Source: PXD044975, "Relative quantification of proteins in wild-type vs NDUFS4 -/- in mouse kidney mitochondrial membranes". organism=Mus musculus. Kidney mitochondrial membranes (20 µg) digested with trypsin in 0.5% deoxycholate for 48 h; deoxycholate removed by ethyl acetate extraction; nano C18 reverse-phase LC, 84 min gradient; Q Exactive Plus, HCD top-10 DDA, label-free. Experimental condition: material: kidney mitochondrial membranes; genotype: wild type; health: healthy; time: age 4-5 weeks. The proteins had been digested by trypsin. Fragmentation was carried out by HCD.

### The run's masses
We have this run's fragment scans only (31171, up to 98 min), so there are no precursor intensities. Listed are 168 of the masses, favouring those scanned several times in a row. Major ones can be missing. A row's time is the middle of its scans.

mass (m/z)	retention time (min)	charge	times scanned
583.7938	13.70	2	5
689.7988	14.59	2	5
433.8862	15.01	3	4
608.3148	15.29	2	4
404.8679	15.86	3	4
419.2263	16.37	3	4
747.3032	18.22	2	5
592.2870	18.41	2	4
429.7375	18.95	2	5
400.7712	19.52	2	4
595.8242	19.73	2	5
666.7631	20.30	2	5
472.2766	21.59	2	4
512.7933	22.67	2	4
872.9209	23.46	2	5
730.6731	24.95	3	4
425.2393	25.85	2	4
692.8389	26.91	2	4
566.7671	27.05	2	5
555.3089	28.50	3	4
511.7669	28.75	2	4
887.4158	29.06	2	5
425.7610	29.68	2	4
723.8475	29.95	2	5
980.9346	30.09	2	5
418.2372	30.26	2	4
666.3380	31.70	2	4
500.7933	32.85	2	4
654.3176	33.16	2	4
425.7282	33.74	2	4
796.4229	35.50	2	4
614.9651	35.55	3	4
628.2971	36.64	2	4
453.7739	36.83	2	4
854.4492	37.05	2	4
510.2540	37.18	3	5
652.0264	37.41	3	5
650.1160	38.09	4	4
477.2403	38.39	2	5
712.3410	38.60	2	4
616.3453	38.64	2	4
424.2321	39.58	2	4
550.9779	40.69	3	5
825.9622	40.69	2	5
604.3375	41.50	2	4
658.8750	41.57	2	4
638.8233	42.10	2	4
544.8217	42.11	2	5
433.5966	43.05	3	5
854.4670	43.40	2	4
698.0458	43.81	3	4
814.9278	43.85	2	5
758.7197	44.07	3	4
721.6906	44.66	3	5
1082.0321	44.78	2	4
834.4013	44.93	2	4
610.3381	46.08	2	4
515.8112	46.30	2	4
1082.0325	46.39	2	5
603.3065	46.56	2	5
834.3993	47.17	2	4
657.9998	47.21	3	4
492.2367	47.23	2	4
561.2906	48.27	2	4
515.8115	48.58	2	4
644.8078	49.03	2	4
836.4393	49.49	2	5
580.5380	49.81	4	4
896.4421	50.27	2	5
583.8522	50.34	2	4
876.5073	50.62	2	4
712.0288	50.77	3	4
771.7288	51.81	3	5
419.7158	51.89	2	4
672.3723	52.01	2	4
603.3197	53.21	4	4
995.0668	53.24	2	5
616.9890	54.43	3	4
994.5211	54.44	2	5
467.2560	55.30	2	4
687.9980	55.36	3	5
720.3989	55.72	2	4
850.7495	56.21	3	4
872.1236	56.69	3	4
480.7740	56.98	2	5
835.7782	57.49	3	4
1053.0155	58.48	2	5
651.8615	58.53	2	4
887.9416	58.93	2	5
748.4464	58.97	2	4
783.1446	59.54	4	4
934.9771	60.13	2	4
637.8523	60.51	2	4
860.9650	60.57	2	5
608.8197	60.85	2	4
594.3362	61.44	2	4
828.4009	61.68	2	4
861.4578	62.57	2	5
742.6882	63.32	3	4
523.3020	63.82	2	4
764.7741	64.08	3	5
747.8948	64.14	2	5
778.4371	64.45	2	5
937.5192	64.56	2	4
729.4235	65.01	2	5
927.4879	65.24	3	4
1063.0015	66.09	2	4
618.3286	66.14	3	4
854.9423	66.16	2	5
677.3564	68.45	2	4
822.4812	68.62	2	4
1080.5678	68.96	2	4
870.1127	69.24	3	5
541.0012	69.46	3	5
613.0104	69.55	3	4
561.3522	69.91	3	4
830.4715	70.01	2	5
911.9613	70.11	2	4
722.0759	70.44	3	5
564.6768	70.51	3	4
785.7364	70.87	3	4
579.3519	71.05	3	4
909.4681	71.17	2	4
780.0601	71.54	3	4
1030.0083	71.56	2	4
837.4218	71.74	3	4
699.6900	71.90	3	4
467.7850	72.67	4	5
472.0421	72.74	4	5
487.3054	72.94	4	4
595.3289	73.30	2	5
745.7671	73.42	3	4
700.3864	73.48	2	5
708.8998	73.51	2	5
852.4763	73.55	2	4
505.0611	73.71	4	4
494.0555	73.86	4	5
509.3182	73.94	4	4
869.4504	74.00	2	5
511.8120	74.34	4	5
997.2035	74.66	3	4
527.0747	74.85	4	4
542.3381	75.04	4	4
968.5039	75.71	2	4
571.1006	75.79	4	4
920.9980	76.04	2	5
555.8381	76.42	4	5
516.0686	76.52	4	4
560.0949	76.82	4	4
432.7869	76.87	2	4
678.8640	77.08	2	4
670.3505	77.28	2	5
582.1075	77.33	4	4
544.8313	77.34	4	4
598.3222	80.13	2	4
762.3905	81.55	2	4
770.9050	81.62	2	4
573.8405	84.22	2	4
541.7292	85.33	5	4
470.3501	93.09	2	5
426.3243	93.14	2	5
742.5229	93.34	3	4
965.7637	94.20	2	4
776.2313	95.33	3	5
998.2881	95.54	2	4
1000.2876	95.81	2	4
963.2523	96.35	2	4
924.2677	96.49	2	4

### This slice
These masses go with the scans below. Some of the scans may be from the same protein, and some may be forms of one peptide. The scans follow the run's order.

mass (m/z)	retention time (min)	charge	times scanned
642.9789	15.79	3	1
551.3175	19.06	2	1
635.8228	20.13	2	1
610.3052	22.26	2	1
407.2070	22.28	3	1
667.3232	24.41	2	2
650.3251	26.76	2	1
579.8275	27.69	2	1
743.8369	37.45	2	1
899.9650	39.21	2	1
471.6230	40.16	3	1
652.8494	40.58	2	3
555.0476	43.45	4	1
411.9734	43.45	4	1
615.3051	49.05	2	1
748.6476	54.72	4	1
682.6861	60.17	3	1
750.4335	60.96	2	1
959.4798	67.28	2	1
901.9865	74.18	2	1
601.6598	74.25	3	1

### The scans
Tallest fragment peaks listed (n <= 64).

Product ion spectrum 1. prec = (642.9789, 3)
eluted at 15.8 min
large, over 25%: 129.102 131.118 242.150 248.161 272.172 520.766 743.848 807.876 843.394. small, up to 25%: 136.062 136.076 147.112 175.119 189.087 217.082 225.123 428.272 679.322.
Assigned peaks: y16²⁺ = 843.394, b2 = 242.150, y14²⁺ = 743.848, y10²⁺ = 520.766, y2 = 272.172, y15²⁺ = 807.876, y3 = 428.272, int. ES = 217.082, b2-NH3 = 225.123, y13²⁺ = 679.322, y1 = 175.119, int. ST = 189.087
Call: LQAQESTEGPGTGQDRPR, fairly high
Source protein: Sterol 26-hydroxylase, mitochondrial (Cyp27a1, Q9DBG1)

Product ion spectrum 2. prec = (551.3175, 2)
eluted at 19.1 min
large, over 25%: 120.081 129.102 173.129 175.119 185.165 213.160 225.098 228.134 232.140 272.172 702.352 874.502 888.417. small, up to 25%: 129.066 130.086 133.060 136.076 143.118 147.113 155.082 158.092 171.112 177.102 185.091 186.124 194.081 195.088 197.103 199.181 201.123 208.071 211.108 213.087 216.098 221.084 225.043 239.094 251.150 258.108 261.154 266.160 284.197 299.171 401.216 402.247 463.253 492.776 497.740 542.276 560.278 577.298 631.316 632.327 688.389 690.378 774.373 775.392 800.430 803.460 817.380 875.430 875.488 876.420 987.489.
Assigned peaks: y1-H2O = 129.102, b2 = 228.134, y8 = 874.502, b3 = 299.171, b2-NH3 = 211.108, y1 = 147.113, y6 = 690.378, y1-NH3 = 130.086, y5 = 577.298, y2 = 261.154, y4 = 463.253, y9-H2O²⁺ = 492.776, y7 = 803.460
Call: VQAILNTTNK, high
Source protein: Dehydrogenase/reductase SDR family member 1 (Dhrs1, Q99L04)

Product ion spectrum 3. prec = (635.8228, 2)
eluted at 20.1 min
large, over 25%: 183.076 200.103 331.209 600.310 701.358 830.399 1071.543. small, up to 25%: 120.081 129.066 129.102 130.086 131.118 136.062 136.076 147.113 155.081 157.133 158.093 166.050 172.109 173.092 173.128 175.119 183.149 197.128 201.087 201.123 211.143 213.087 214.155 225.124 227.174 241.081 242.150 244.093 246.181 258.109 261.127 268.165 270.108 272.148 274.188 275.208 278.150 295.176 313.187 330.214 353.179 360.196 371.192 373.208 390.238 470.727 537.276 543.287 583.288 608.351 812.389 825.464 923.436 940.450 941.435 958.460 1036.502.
Assigned peaks: b2 = 200.103, y3 = 331.209, b2-NH3 = 183.076, y8 = 830.399, y7 = 701.358, y10 = 1071.543, y6 = 600.310, y9 = 958.460, y1 = 175.119, int. QL = 242.150, b3 = 313.187, y9-NH3 = 941.435, y5 = 543.287, y8-H2O = 812.389, int. LQE = 371.192, int. GP = 155.081, int. QE = 258.109, int. LQE-H2O = 353.179, y9-H2O²⁺ = 470.727, int. PD = 213.087, y6-NH3 = 583.288, int. GPD = 270.108, b3-H2O = 295.176, y1-NH3 = 158.093, y2 = 274.188, a2 = 172.109, int. QL-CO = 214.155
Call: AQLQETGPDGVR, high
Source protein: Sterol 26-hydroxylase, mitochondrial (Cyp27a1, Q9DBG1)

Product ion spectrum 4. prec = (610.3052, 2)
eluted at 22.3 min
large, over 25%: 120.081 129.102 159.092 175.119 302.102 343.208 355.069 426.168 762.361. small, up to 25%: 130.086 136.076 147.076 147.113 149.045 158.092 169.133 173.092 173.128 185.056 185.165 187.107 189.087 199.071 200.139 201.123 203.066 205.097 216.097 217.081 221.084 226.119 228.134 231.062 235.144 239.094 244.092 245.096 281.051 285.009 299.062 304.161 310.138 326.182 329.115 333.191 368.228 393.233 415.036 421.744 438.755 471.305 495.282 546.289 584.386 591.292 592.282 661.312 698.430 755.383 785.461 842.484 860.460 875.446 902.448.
Assigned peaks: immonium F = 120.081, y3 = 343.208, y1 = 175.119, y8 = 842.484, y9²⁺ = 495.282, y4 = 471.305, y6 = 698.430, y5 = 584.386, b2 = 231.062, y7 = 785.461, a2 = 203.066, y7²⁺ = 393.233, y8²⁺ = 421.744, y3-NH3 = 326.182, y1-NH3 = 158.092
Call: DDFGSNLKPAR, high
Source protein: Bifunctional epoxide hydrolase 2 (Ephx2, P34914)

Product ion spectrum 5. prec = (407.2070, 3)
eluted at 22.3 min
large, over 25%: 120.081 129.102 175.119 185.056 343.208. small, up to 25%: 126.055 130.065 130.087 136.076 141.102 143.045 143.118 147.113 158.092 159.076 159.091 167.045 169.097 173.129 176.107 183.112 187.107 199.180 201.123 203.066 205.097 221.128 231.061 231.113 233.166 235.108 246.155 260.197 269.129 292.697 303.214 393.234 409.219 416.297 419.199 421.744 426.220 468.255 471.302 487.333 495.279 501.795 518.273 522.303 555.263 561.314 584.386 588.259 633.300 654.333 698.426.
The same neutral mass as scan 4, at another charge and at about the same time. The peaks in common include that scan's y1, y3, y4, y5, y6, y7²⁺, y8²⁺ and y9²⁺.
Assigned peaks: immonium F = 120.081, y1 = 175.119, y3 = 343.208, y5²⁺ = 292.697, y4 = 471.302, y8²⁺ = 421.744, int. PA-CO = 141.102, y5 = 584.386, b2 = 231.061, a2 = 203.066, y7²⁺ = 393.234, y9²⁺ = 495.279, y1-NH3 = 158.092, y6 = 698.426, int. PA = 169.097, int. FG = 205.097, y2 = 246.155
Call: DDFGSNLKPAR, high
Source protein: Bifunctional epoxide hydrolase 2 (Ephx2, P34914)

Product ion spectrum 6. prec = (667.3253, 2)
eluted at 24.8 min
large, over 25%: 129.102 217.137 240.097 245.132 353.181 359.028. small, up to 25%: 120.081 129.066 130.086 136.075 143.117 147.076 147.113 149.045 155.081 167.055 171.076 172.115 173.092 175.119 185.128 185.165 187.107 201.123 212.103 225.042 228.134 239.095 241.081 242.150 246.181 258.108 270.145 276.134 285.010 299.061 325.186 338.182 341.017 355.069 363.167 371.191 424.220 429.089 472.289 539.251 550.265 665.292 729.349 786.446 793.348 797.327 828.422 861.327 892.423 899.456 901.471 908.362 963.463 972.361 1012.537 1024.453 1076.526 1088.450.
Assigned peaks: b3-H2O = 353.181, b2-H2O = 240.097, y1 = 175.119, b2 = 258.108, y6 = 793.348, y7-CH4SO = 828.422, y8-CH4SO = 899.456, y6-CH4SO = 729.349, y8 = 963.463, y7 = 892.423, b4-H2O = 424.220, b2-NH3 = 241.081, y9-CH4SO = 1012.537, y5 = 665.292, y9 = 1076.526, b3 = 371.191, y4 = 550.265
Call: EQLAVQDEM[+15.9949]VR, high
Source protein: MICOS complex subunit Mic25 (Chchd6, Q91VN4)

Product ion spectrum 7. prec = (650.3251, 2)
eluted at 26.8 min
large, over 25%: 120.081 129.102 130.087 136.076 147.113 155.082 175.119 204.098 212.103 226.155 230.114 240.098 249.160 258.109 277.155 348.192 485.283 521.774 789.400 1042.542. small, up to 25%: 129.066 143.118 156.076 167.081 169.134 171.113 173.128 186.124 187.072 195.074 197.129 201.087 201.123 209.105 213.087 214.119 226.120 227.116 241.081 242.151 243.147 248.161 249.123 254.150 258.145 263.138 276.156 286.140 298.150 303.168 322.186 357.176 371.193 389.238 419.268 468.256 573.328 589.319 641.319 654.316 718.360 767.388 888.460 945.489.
Assigned peaks: y1-H2O = 129.102, y10 = 1042.542, a2 = 230.114, b2-H2O = 240.098, y1 = 147.113, b2 = 258.109, y7 = 789.400, y10²⁺ = 521.774, y1-NH3 = 130.087, int. PGV = 254.150, b2-NH3 = 241.081, y9 = 945.489, int. GVAE = 357.176, int. VAEA = 371.193, y2-H2O = 258.145, y5 = 589.319, y6 = 718.360, parent-H2O²⁺ = 641.319, y3 = 389.238, y2 = 276.156, y8 = 888.460
Call: QEPGVAEAELEK, high
Source protein: Bifunctional epoxide hydrolase 2 (Ephx2, P34914)

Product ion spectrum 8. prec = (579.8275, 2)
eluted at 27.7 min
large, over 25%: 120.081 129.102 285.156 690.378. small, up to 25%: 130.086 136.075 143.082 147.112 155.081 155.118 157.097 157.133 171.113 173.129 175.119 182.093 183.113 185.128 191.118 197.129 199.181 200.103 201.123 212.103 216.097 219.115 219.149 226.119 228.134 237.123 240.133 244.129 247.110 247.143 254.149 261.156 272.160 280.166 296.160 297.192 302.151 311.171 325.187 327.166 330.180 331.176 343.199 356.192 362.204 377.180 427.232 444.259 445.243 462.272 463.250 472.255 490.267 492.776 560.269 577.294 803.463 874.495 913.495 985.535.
Against scan 2, this peptide measures about 57.02 Da heavier. Shared peaks include scan 2's y1, y2, y4, y5, y6, y7 and y8. Shifted by that mass: that scan's b2 to 285.156 (b3 here), b3 to 356.192 (b4 here).
Assigned peaks: a2 = 129.102, y6 = 690.378, b3 = 285.156, b4 = 356.192, y8 = 874.495, y5 = 577.294, b2 = 157.097, y2 = 261.156, y7 = 803.463, y1 = 147.112, y9-H2O²⁺ = 492.776, y1-NH3 = 130.086, int. QA = 200.103, y4 = 463.250, int. VQ = 228.134, y9-NH3 = 985.535, y3 = 362.204, y2-NH3 = 244.129, int. NT = 216.097, y5-NH3 = 560.269, int. AI = 185.128, int. AI-CO = 157.133, y4-H2O = 445.243
Call: GVQAILNTTNK, high
Source protein: Dehydrogenase/reductase SDR family member 1 (Dhrs1, Q99L04)

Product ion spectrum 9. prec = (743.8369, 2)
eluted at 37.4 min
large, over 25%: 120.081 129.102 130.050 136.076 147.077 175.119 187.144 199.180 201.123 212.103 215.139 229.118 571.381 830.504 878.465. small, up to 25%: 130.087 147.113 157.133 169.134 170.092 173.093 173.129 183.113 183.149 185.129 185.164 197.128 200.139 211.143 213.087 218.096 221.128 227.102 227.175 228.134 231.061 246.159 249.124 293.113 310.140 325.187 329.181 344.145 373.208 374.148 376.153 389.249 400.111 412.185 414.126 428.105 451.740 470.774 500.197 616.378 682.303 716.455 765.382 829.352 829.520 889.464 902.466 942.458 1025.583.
Assigned peaks: y2-NH3 = 201.123, y1-H2O = 129.102, immonium F = 120.081, y8-CH4SO = 878.465, b4-H2O = 414.126, y7-CH4SO = 765.382, y1 = 147.113, y8 = 942.458, y2-H2O = 200.139, y1-NH3 = 130.087, y6 = 682.303, b2 = 231.061
Call: DDNSLLFM[+15.9949]ETSAK, low
Source protein: Ras-related protein Rab-5C (Rab5c, P35278) (or a close relative), if the peptide is right

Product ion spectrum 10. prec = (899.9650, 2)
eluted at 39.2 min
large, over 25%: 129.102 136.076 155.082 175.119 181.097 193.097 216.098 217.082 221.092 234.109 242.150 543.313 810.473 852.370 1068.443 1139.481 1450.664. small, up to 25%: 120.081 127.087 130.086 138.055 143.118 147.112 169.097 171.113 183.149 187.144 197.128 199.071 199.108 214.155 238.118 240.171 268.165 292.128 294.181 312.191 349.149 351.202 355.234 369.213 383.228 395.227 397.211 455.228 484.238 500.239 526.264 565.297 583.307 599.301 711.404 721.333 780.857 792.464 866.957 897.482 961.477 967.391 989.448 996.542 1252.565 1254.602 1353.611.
Assigned peaks: y2-H2O = 216.098, b8 = 810.473, y2-NH3 = 217.082, b2 = 155.082, y2 = 234.109, int. PLT-H2O = 294.181, b3 = 268.165, a2 = 127.087, b8-H2O = 792.464, int. PLT = 312.191, y11 = 989.448, b6 = 583.307, b4 = 369.213, a3 = 240.171, b5 = 484.238, b6-H2O = 565.297, b7 = 711.404, b4-H2O = 351.202
Call: GPLTDVKVPSAESGGGLQS, fairly high
Source protein: MICOS complex subunit Mic25 (Chchd6, Q91VN4)

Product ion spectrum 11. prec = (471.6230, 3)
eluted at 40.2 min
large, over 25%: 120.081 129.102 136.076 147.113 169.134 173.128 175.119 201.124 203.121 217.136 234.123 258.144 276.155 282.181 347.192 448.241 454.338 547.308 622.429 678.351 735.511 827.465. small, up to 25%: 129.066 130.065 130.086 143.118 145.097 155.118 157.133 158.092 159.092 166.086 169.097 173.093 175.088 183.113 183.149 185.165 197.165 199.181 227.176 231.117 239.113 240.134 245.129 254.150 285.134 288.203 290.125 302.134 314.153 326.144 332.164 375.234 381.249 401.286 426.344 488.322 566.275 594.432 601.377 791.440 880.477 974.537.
Assigned peaks: y5 = 547.308, y4 = 448.241, b4 = 454.338, y6 = 678.351, y1-H2O = 129.102, b6 = 622.429, y1 = 147.113, y2-H2O = 258.144, y3 = 347.192, b7 = 735.511, int. PAL = 282.181, y2 = 276.155, b3-H2O²⁺ = 169.134, y1-NH3 = 130.086, int. TAE = 302.134, y7 = 791.440, int. LVPA = 381.249, a4 = 426.344, int. MVT-H2O = 314.153, int. MVT = 332.164, a6 = 594.432
Call: KILVPALMVTAEK, high
Source protein: Bifunctional epoxide hydrolase 2 (Ephx2, P34914)

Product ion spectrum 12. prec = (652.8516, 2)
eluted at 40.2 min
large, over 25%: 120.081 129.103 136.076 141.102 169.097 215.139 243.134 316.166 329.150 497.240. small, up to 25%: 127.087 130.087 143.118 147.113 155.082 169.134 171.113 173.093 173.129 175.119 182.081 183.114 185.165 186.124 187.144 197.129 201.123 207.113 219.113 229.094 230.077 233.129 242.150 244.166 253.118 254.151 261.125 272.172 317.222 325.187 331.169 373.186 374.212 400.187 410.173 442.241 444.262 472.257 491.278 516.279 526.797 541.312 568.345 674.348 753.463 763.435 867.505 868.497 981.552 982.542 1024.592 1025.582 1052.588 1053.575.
Assigned peaks: immonium Y = 136.076, y2 = 253.118, b7 = 753.463, b5 = 541.312, b4 = 442.241, a10 = 1024.592, b10 = 1052.588, b10²⁺ = 526.797, b8 = 867.505, b9 = 981.552, b9²⁺ = 491.278
Call: GRLDVLVNNAYA, medium
Source protein: Dehydrogenase/reductase SDR family member 1 (Dhrs1, Q99L04), if the peptide is right

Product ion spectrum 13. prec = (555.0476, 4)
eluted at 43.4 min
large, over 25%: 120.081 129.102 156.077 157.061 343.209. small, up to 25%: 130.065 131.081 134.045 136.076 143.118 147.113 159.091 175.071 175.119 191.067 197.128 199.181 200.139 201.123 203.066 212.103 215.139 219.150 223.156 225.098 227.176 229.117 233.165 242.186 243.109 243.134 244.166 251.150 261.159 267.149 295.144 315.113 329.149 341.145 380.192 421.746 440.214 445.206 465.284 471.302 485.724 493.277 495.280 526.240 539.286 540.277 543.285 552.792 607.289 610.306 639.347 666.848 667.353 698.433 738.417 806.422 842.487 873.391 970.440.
Relative to scan 5, the neutral mass is about 997.56 Da heavier. The peaks in common include scan 5's y1, y3, y4, y6, y8²⁺ and y9²⁺.
Assigned peaks: immonium F = 120.081, y3 = 343.209, y11²⁺ = 610.306, y9²⁺ = 495.280, int. PNEV = 440.214, y1 = 175.119, int. PNE = 341.145, y4 = 471.302, y8 = 842.487, y8²⁺ = 421.746, y10²⁺ = 552.792, b7 = 738.417, b5 = 540.277, b6 = 639.347, y12²⁺ iso1 = 667.353, y12²⁺ = 666.848, int. PNEVV = 539.286, b2 = 200.139, y6 = 698.433
Call: AKPNEVVFLDDFGSNLKPAR, high
Source protein: Bifunctional epoxide hydrolase 2 (Ephx2, P34914)

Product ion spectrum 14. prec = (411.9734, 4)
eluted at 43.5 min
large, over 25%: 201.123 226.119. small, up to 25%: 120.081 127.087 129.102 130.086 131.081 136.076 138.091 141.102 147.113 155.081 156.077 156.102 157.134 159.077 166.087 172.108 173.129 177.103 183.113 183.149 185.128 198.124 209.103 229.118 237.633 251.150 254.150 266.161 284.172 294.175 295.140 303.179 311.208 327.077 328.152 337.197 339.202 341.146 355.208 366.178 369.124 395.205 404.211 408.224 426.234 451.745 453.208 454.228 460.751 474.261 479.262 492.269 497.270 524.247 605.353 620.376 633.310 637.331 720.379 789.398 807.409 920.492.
Assigned peaks: a2 = 201.123, int. PGA = 226.119, int. PG = 155.081, y7 = 807.409, int. AL-CO = 157.134, y1-H2O = 129.102, int. SA-CO = 131.081, y3 = 355.208, int. HA = 209.103, y2-H2O = 266.161, y7²⁺ = 404.211, int. DLH = 366.178, y2 = 284.172, y8²⁺ = 460.751, y1 = 147.113, y4 = 492.269, b2 = 229.118, y1-NH3 = 130.086, int. LPGA = 339.202, y5 = 605.353, b5 = 454.228, a5 = 426.234, int. PG-CO = 127.087, y7-H2O²⁺ = 395.205, y6 = 720.379, int. SA = 159.077, int. AL = 185.128, y7-H2O = 789.398, int. PGALSA = 497.270, int. SDLH = 453.208, y5²⁺ = 303.179, y3-H2O = 337.197, y8-H2O²⁺ = 451.745, y8 = 920.492, int. LH = 251.150
Call: DLPGALSALSDLHAHK, high
Source protein: Hemoglobin subunit alpha (Hba, P01942) (or a close relative)

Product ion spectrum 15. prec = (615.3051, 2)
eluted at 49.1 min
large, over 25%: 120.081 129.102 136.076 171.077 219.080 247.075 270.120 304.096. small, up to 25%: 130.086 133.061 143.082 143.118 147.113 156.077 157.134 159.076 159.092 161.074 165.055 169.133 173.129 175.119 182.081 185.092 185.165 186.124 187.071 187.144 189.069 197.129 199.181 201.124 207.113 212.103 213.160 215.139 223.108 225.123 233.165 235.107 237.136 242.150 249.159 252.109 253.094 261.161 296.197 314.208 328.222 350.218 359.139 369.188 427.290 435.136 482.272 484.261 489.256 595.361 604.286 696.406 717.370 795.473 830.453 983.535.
Assigned peaks: b3 = 304.096, y2 = 270.120, a2 = 219.080, b2 = 247.075, y3 = 369.188, y6 = 696.406, y2-H2O = 252.109, y4 = 482.272, y7 = 795.473, int. VTIL = 427.290, int. TIL = 328.222, y5 = 595.361, int. VTI-H2O = 296.197, y2-NH3 = 253.094, b4 = 435.136, int. LVH = 350.218, y1 = 133.061, y9 = 983.535, int. VTI = 314.208
Call: DMGMVTILVHN, high
Source protein: Bifunctional epoxide hydrolase 2 (Ephx2, P34914)

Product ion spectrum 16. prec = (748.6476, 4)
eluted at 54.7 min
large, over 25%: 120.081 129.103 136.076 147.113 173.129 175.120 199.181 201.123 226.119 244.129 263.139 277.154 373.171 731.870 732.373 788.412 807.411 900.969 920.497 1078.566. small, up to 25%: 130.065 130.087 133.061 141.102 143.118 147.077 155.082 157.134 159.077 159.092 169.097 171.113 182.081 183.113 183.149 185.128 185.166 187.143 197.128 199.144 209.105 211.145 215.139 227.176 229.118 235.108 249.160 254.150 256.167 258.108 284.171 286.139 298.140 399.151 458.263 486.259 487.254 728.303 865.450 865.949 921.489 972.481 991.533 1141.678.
Relative to scan 14, this peptide measures about 1346.70 Da heavier. Recurring here: that scan's y1, y2, y7 and y8.
Assigned peaks: y1-H2O = 129.103, b16²⁺ = 788.412, y7 = 807.411, y10 = 1078.566, int. PGA = 226.119, b15²⁺ iso1 = 732.373, y8 = 920.497, b15²⁺ = 731.870, b19²⁺ = 900.969, y1 = 147.113, b18²⁺ iso1 = 865.949, y9 = 991.533, y1-NH3 = 130.087, int. ALA = 256.167, b18²⁺ = 865.450, b3-H2O²⁺ = 141.102, b2-NH3 = 211.145, int. VAD = 286.139, int. ADA = 258.108, y2 = 284.171
Call: KVADALANAAGHLDDLPGALSALSDLHAHK, fairly high
Source protein: a variant or close relative of Hemoglobin subunit alpha (Hba, P01942)

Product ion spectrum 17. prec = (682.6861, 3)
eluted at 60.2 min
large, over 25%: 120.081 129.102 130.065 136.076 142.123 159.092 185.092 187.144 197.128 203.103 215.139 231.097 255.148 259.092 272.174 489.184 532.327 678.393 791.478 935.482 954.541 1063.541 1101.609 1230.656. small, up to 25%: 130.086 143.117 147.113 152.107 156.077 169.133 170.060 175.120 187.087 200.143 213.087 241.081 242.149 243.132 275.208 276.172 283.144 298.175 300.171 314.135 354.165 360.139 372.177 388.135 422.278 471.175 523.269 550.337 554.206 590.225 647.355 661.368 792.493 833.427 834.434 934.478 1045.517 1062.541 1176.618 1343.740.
Assigned peaks: a2 = 187.144, immonium F = 120.081, b2 = 215.139, immonium Y = 136.076, y1-H2O = 129.102, y7 = 954.541, y6 = 791.478, y8 = 1101.609, y9 = 1230.656, b2-H2O = 197.128, y5 = 678.393, int. TEEE = 489.184, y1-NH3 = 130.086, y1 = 147.113, int. TEE = 360.139, y2 = 275.208, y5-NH3 = 661.368, y4 = 550.337, y3 = 422.278, y10 = 1343.740, int. EEI = 372.177, int. EEE = 388.135, int. EEI-H2O = 354.165, b3-H2O = 298.175
Call: ITTEEEIEFYIQQFKK, high
Source protein: Bifunctional epoxide hydrolase 2 (Ephx2, P34914)
Further peaks fit a co-eluting peptide: WLQTWDFLPR, charge 2, m/z 681.36; its peaks: y1 = 175.120, b2 = 300.171, y4 = 532.327, y5 = 647.355, y6 = 833.427, y7 = 934.478, y8 = 1062.541

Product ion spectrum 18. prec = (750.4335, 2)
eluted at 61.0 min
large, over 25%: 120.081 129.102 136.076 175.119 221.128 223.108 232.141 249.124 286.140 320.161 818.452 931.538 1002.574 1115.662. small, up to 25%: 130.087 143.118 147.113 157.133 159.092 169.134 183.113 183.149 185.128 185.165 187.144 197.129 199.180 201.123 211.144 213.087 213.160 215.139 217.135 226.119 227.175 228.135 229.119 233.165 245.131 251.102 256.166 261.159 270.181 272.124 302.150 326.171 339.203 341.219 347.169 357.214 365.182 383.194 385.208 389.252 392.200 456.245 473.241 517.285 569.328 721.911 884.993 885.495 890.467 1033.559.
Assigned peaks: y8 = 818.452, immonium F = 120.081, b3 = 286.140, y10 = 1002.574, y11 = 1115.662, y1 = 175.119, y9 = 931.538, int. DGV = 272.124, a2 = 201.123, a4 = 357.214, int. GVL = 270.181, b4 = 385.208, b2 = 229.119, int. GVLA = 341.219, int. AGAF = 347.169, b6 = 569.328
Call: LDGVLALPSIAGAFR, high
Source protein: Bifunctional epoxide hydrolase 2 (Ephx2, P34914)

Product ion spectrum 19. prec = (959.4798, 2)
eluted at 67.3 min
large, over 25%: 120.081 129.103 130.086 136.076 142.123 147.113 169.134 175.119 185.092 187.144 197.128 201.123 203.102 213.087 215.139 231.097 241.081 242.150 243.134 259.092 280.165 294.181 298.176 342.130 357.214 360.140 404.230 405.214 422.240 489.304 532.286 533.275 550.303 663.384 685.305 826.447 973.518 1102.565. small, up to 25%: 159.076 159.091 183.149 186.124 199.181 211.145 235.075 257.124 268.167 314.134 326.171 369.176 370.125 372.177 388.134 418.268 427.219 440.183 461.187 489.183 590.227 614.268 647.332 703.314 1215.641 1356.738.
Compared with scan 17, the neutral mass is about 128.09 Da lighter. Shared peaks include scan 17's b2 and y1. Moved by the same mass: that scan's y3 to 294.181 (y2 here), y4 to 422.240 (y3 here), y5 to 550.303 (y4 here), y6 to 663.384 (y5 here), y7 to 826.447 (y6 here).
Assigned peaks: b2-H2O = 197.128, immonium F = 120.081, y8 = 1102.565, y7 = 973.518, y5 = 663.384, int. EE = 259.092, y4-NH3 = 533.275, y4 = 550.303, int. TE = 231.097, y2 = 294.181, y6 = 826.447, immonium Y = 136.076, int. TT = 203.102, a2 = 187.144, b2 = 215.139, y1-H2O = 129.103, y1 = 147.113, y3-NH3 = 405.214, b3-H2O = 298.176, int. TT-H2O = 185.092, y1-NH3 = 130.086, y3 = 422.240, y4-H2O = 532.286, y3-H2O = 404.230, int. TEE = 360.140, int. TE-H2O = 213.087, int. IQ = 242.150, int. EE-H2O = 241.081, int. TEE-H2O = 342.130, int. EI = 243.134, b6-H2O = 685.305, b6 = 703.314, int. QQ = 257.124, int. EEE = 388.134, int. EEE-H2O = 370.125, b4-H2O = 427.219, y9 = 1215.641, int. EEI = 372.177, int. EFY = 440.183, int. TTEE = 461.187, int. TEEE = 489.183
Call: ITTEEEIEFYIQQFK, high
Source protein: Bifunctional epoxide hydrolase 2 (Ephx2, P34914)

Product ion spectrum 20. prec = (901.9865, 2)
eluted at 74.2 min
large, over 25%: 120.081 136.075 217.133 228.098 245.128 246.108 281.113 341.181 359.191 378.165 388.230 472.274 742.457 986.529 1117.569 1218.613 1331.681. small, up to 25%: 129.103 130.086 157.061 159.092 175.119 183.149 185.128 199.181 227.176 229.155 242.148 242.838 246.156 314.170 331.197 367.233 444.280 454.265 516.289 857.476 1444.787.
Assigned peaks: y11 = 1218.613, b3-H2O = 228.098, b4 = 359.191, y12 = 1331.681, y9 = 986.529, b3 = 246.108, y7 = 742.457, y4 = 388.230, y10 = 1117.569, b5 = 472.274, b4-H2O = 341.181, y5 = 516.289, int. LL-CO = 199.181, y1 = 175.119, y8 = 857.476, y2 = 246.156, a4 = 331.197, int. LL = 227.176, b5-H2O = 454.265, y13 = 1444.787, a5 = 444.280, int. AL = 185.128, int. LQ = 242.148, b2-H2O = 157.061
Call: SSALLLTMEDLLQAAAR, high
Source protein: Peroxisomal ATPase PEX6 (Pex6, Q99LC9)

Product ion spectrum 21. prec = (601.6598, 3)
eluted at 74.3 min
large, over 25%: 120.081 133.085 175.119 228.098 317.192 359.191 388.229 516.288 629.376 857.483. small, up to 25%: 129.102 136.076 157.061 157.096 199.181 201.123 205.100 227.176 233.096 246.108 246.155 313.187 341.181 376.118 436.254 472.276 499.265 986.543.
Same neutral mass as scan 20, at another charge and at about the same time. The peaks in common include scan 20's b3, b4, b5, y1, y2, y4, y5 and y8.
Assigned peaks: y5 = 516.288, y4 = 388.229, b3-H2O = 228.098, y6 = 629.376, y1 = 175.119, y8 = 857.483, y3 = 317.192, b4 = 359.191, b5 = 472.276, b3 = 246.108, y2 = 246.155, int. TM = 233.096, b4-H2O = 341.181, int. TM-CO = 205.100, y5-NH3 = 499.265, int. LL-CO = 199.181, b2-H2O = 157.061, int. MED = 376.118, int. LL = 227.176, int. LQA = 313.187
Call: SSALLLTMEDLLQAAAR, high
Source protein: Peroxisomal ATPase PEX6 (Pex6, Q99LC9)

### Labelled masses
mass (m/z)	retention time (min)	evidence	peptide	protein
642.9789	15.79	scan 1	LQAQESTEGPGTGQDRPR	Cyp27a1
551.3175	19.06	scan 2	VQAILNTTNK	Dhrs1
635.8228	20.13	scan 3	AQLQETGPDGVR	Cyp27a1
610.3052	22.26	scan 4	DDFGSNLKPAR	Ephx2
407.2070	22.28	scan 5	DDFGSNLKPAR	Ephx2
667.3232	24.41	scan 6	EQLAVQDEM[+15.9949]VR	Chchd6
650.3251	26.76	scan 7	QEPGVAEAELEK	Ephx2
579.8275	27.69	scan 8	GVQAILNTTNK	Dhrs1
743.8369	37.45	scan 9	DDNSLLFM[+15.9949]ETSAK (uncertain)	Rab5c (or a close relative), if the peptide is right
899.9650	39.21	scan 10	GPLTDVKVPSAESGGGLQS	Chchd6
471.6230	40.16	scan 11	KILVPALMVTAEK	Ephx2
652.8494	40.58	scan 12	GRLDVLVNNAYA (uncertain)	Dhrs1, if the peptide is right
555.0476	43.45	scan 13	AKPNEVVFLDDFGSNLKPAR	Ephx2
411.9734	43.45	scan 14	DLPGALSALSDLHAHK	Hba (or a close relative)
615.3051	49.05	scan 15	DMGMVTILVHN	Ephx2
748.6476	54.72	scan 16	KVADALANAAGHLDDLPGALSALSDLHAHK	a variant or close relative of Hba
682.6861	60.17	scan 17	ITTEEEIEFYIQQFKK	Ephx2
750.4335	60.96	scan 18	LDGVLALPSIAGAFR	Ephx2
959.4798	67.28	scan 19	ITTEEEIEFYIQQFK	Ephx2
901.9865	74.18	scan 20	SSALLLTMEDLLQAAAR	Pex6
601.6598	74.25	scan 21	SSALLLTMEDLLQAAAR	Pex6

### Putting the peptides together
- Scans 1 and 3: 2 peptides of Sterol 26-hydroxylase, mitochondrial (Cyp27a1, Q9DBG1). These scans cover residues 38-55 and 297-308 of its 533 residues.
- Scans 2 and 8: 2 peptides of Dehydrogenase/reductase SDR family member 1 (Dhrs1, Q99L04). These scans cover residues 96-106 of its 313 residues. Scan 12 may belong here too.
- Scans 4, 5, 7, 11, 13, 15, 17, 18 and 19: 8 peptides of Bifunctional epoxide hydrolase 2 (Ephx2, P34914). These scans cover residues 10-24, 175-205, 386-397, 440-455 and 482-494 of its 554 residues.
- Scans 6 and 10: 2 peptides of MICOS complex subunit Mic25 (Chchd6, Q91VN4). These scans cover residues 100-118 and 131-141 of its 273 residues.
- Scans 14 and 16: 2 peptides of Hemoglobin subunit alpha (Hba, P01942) or of its close relatives.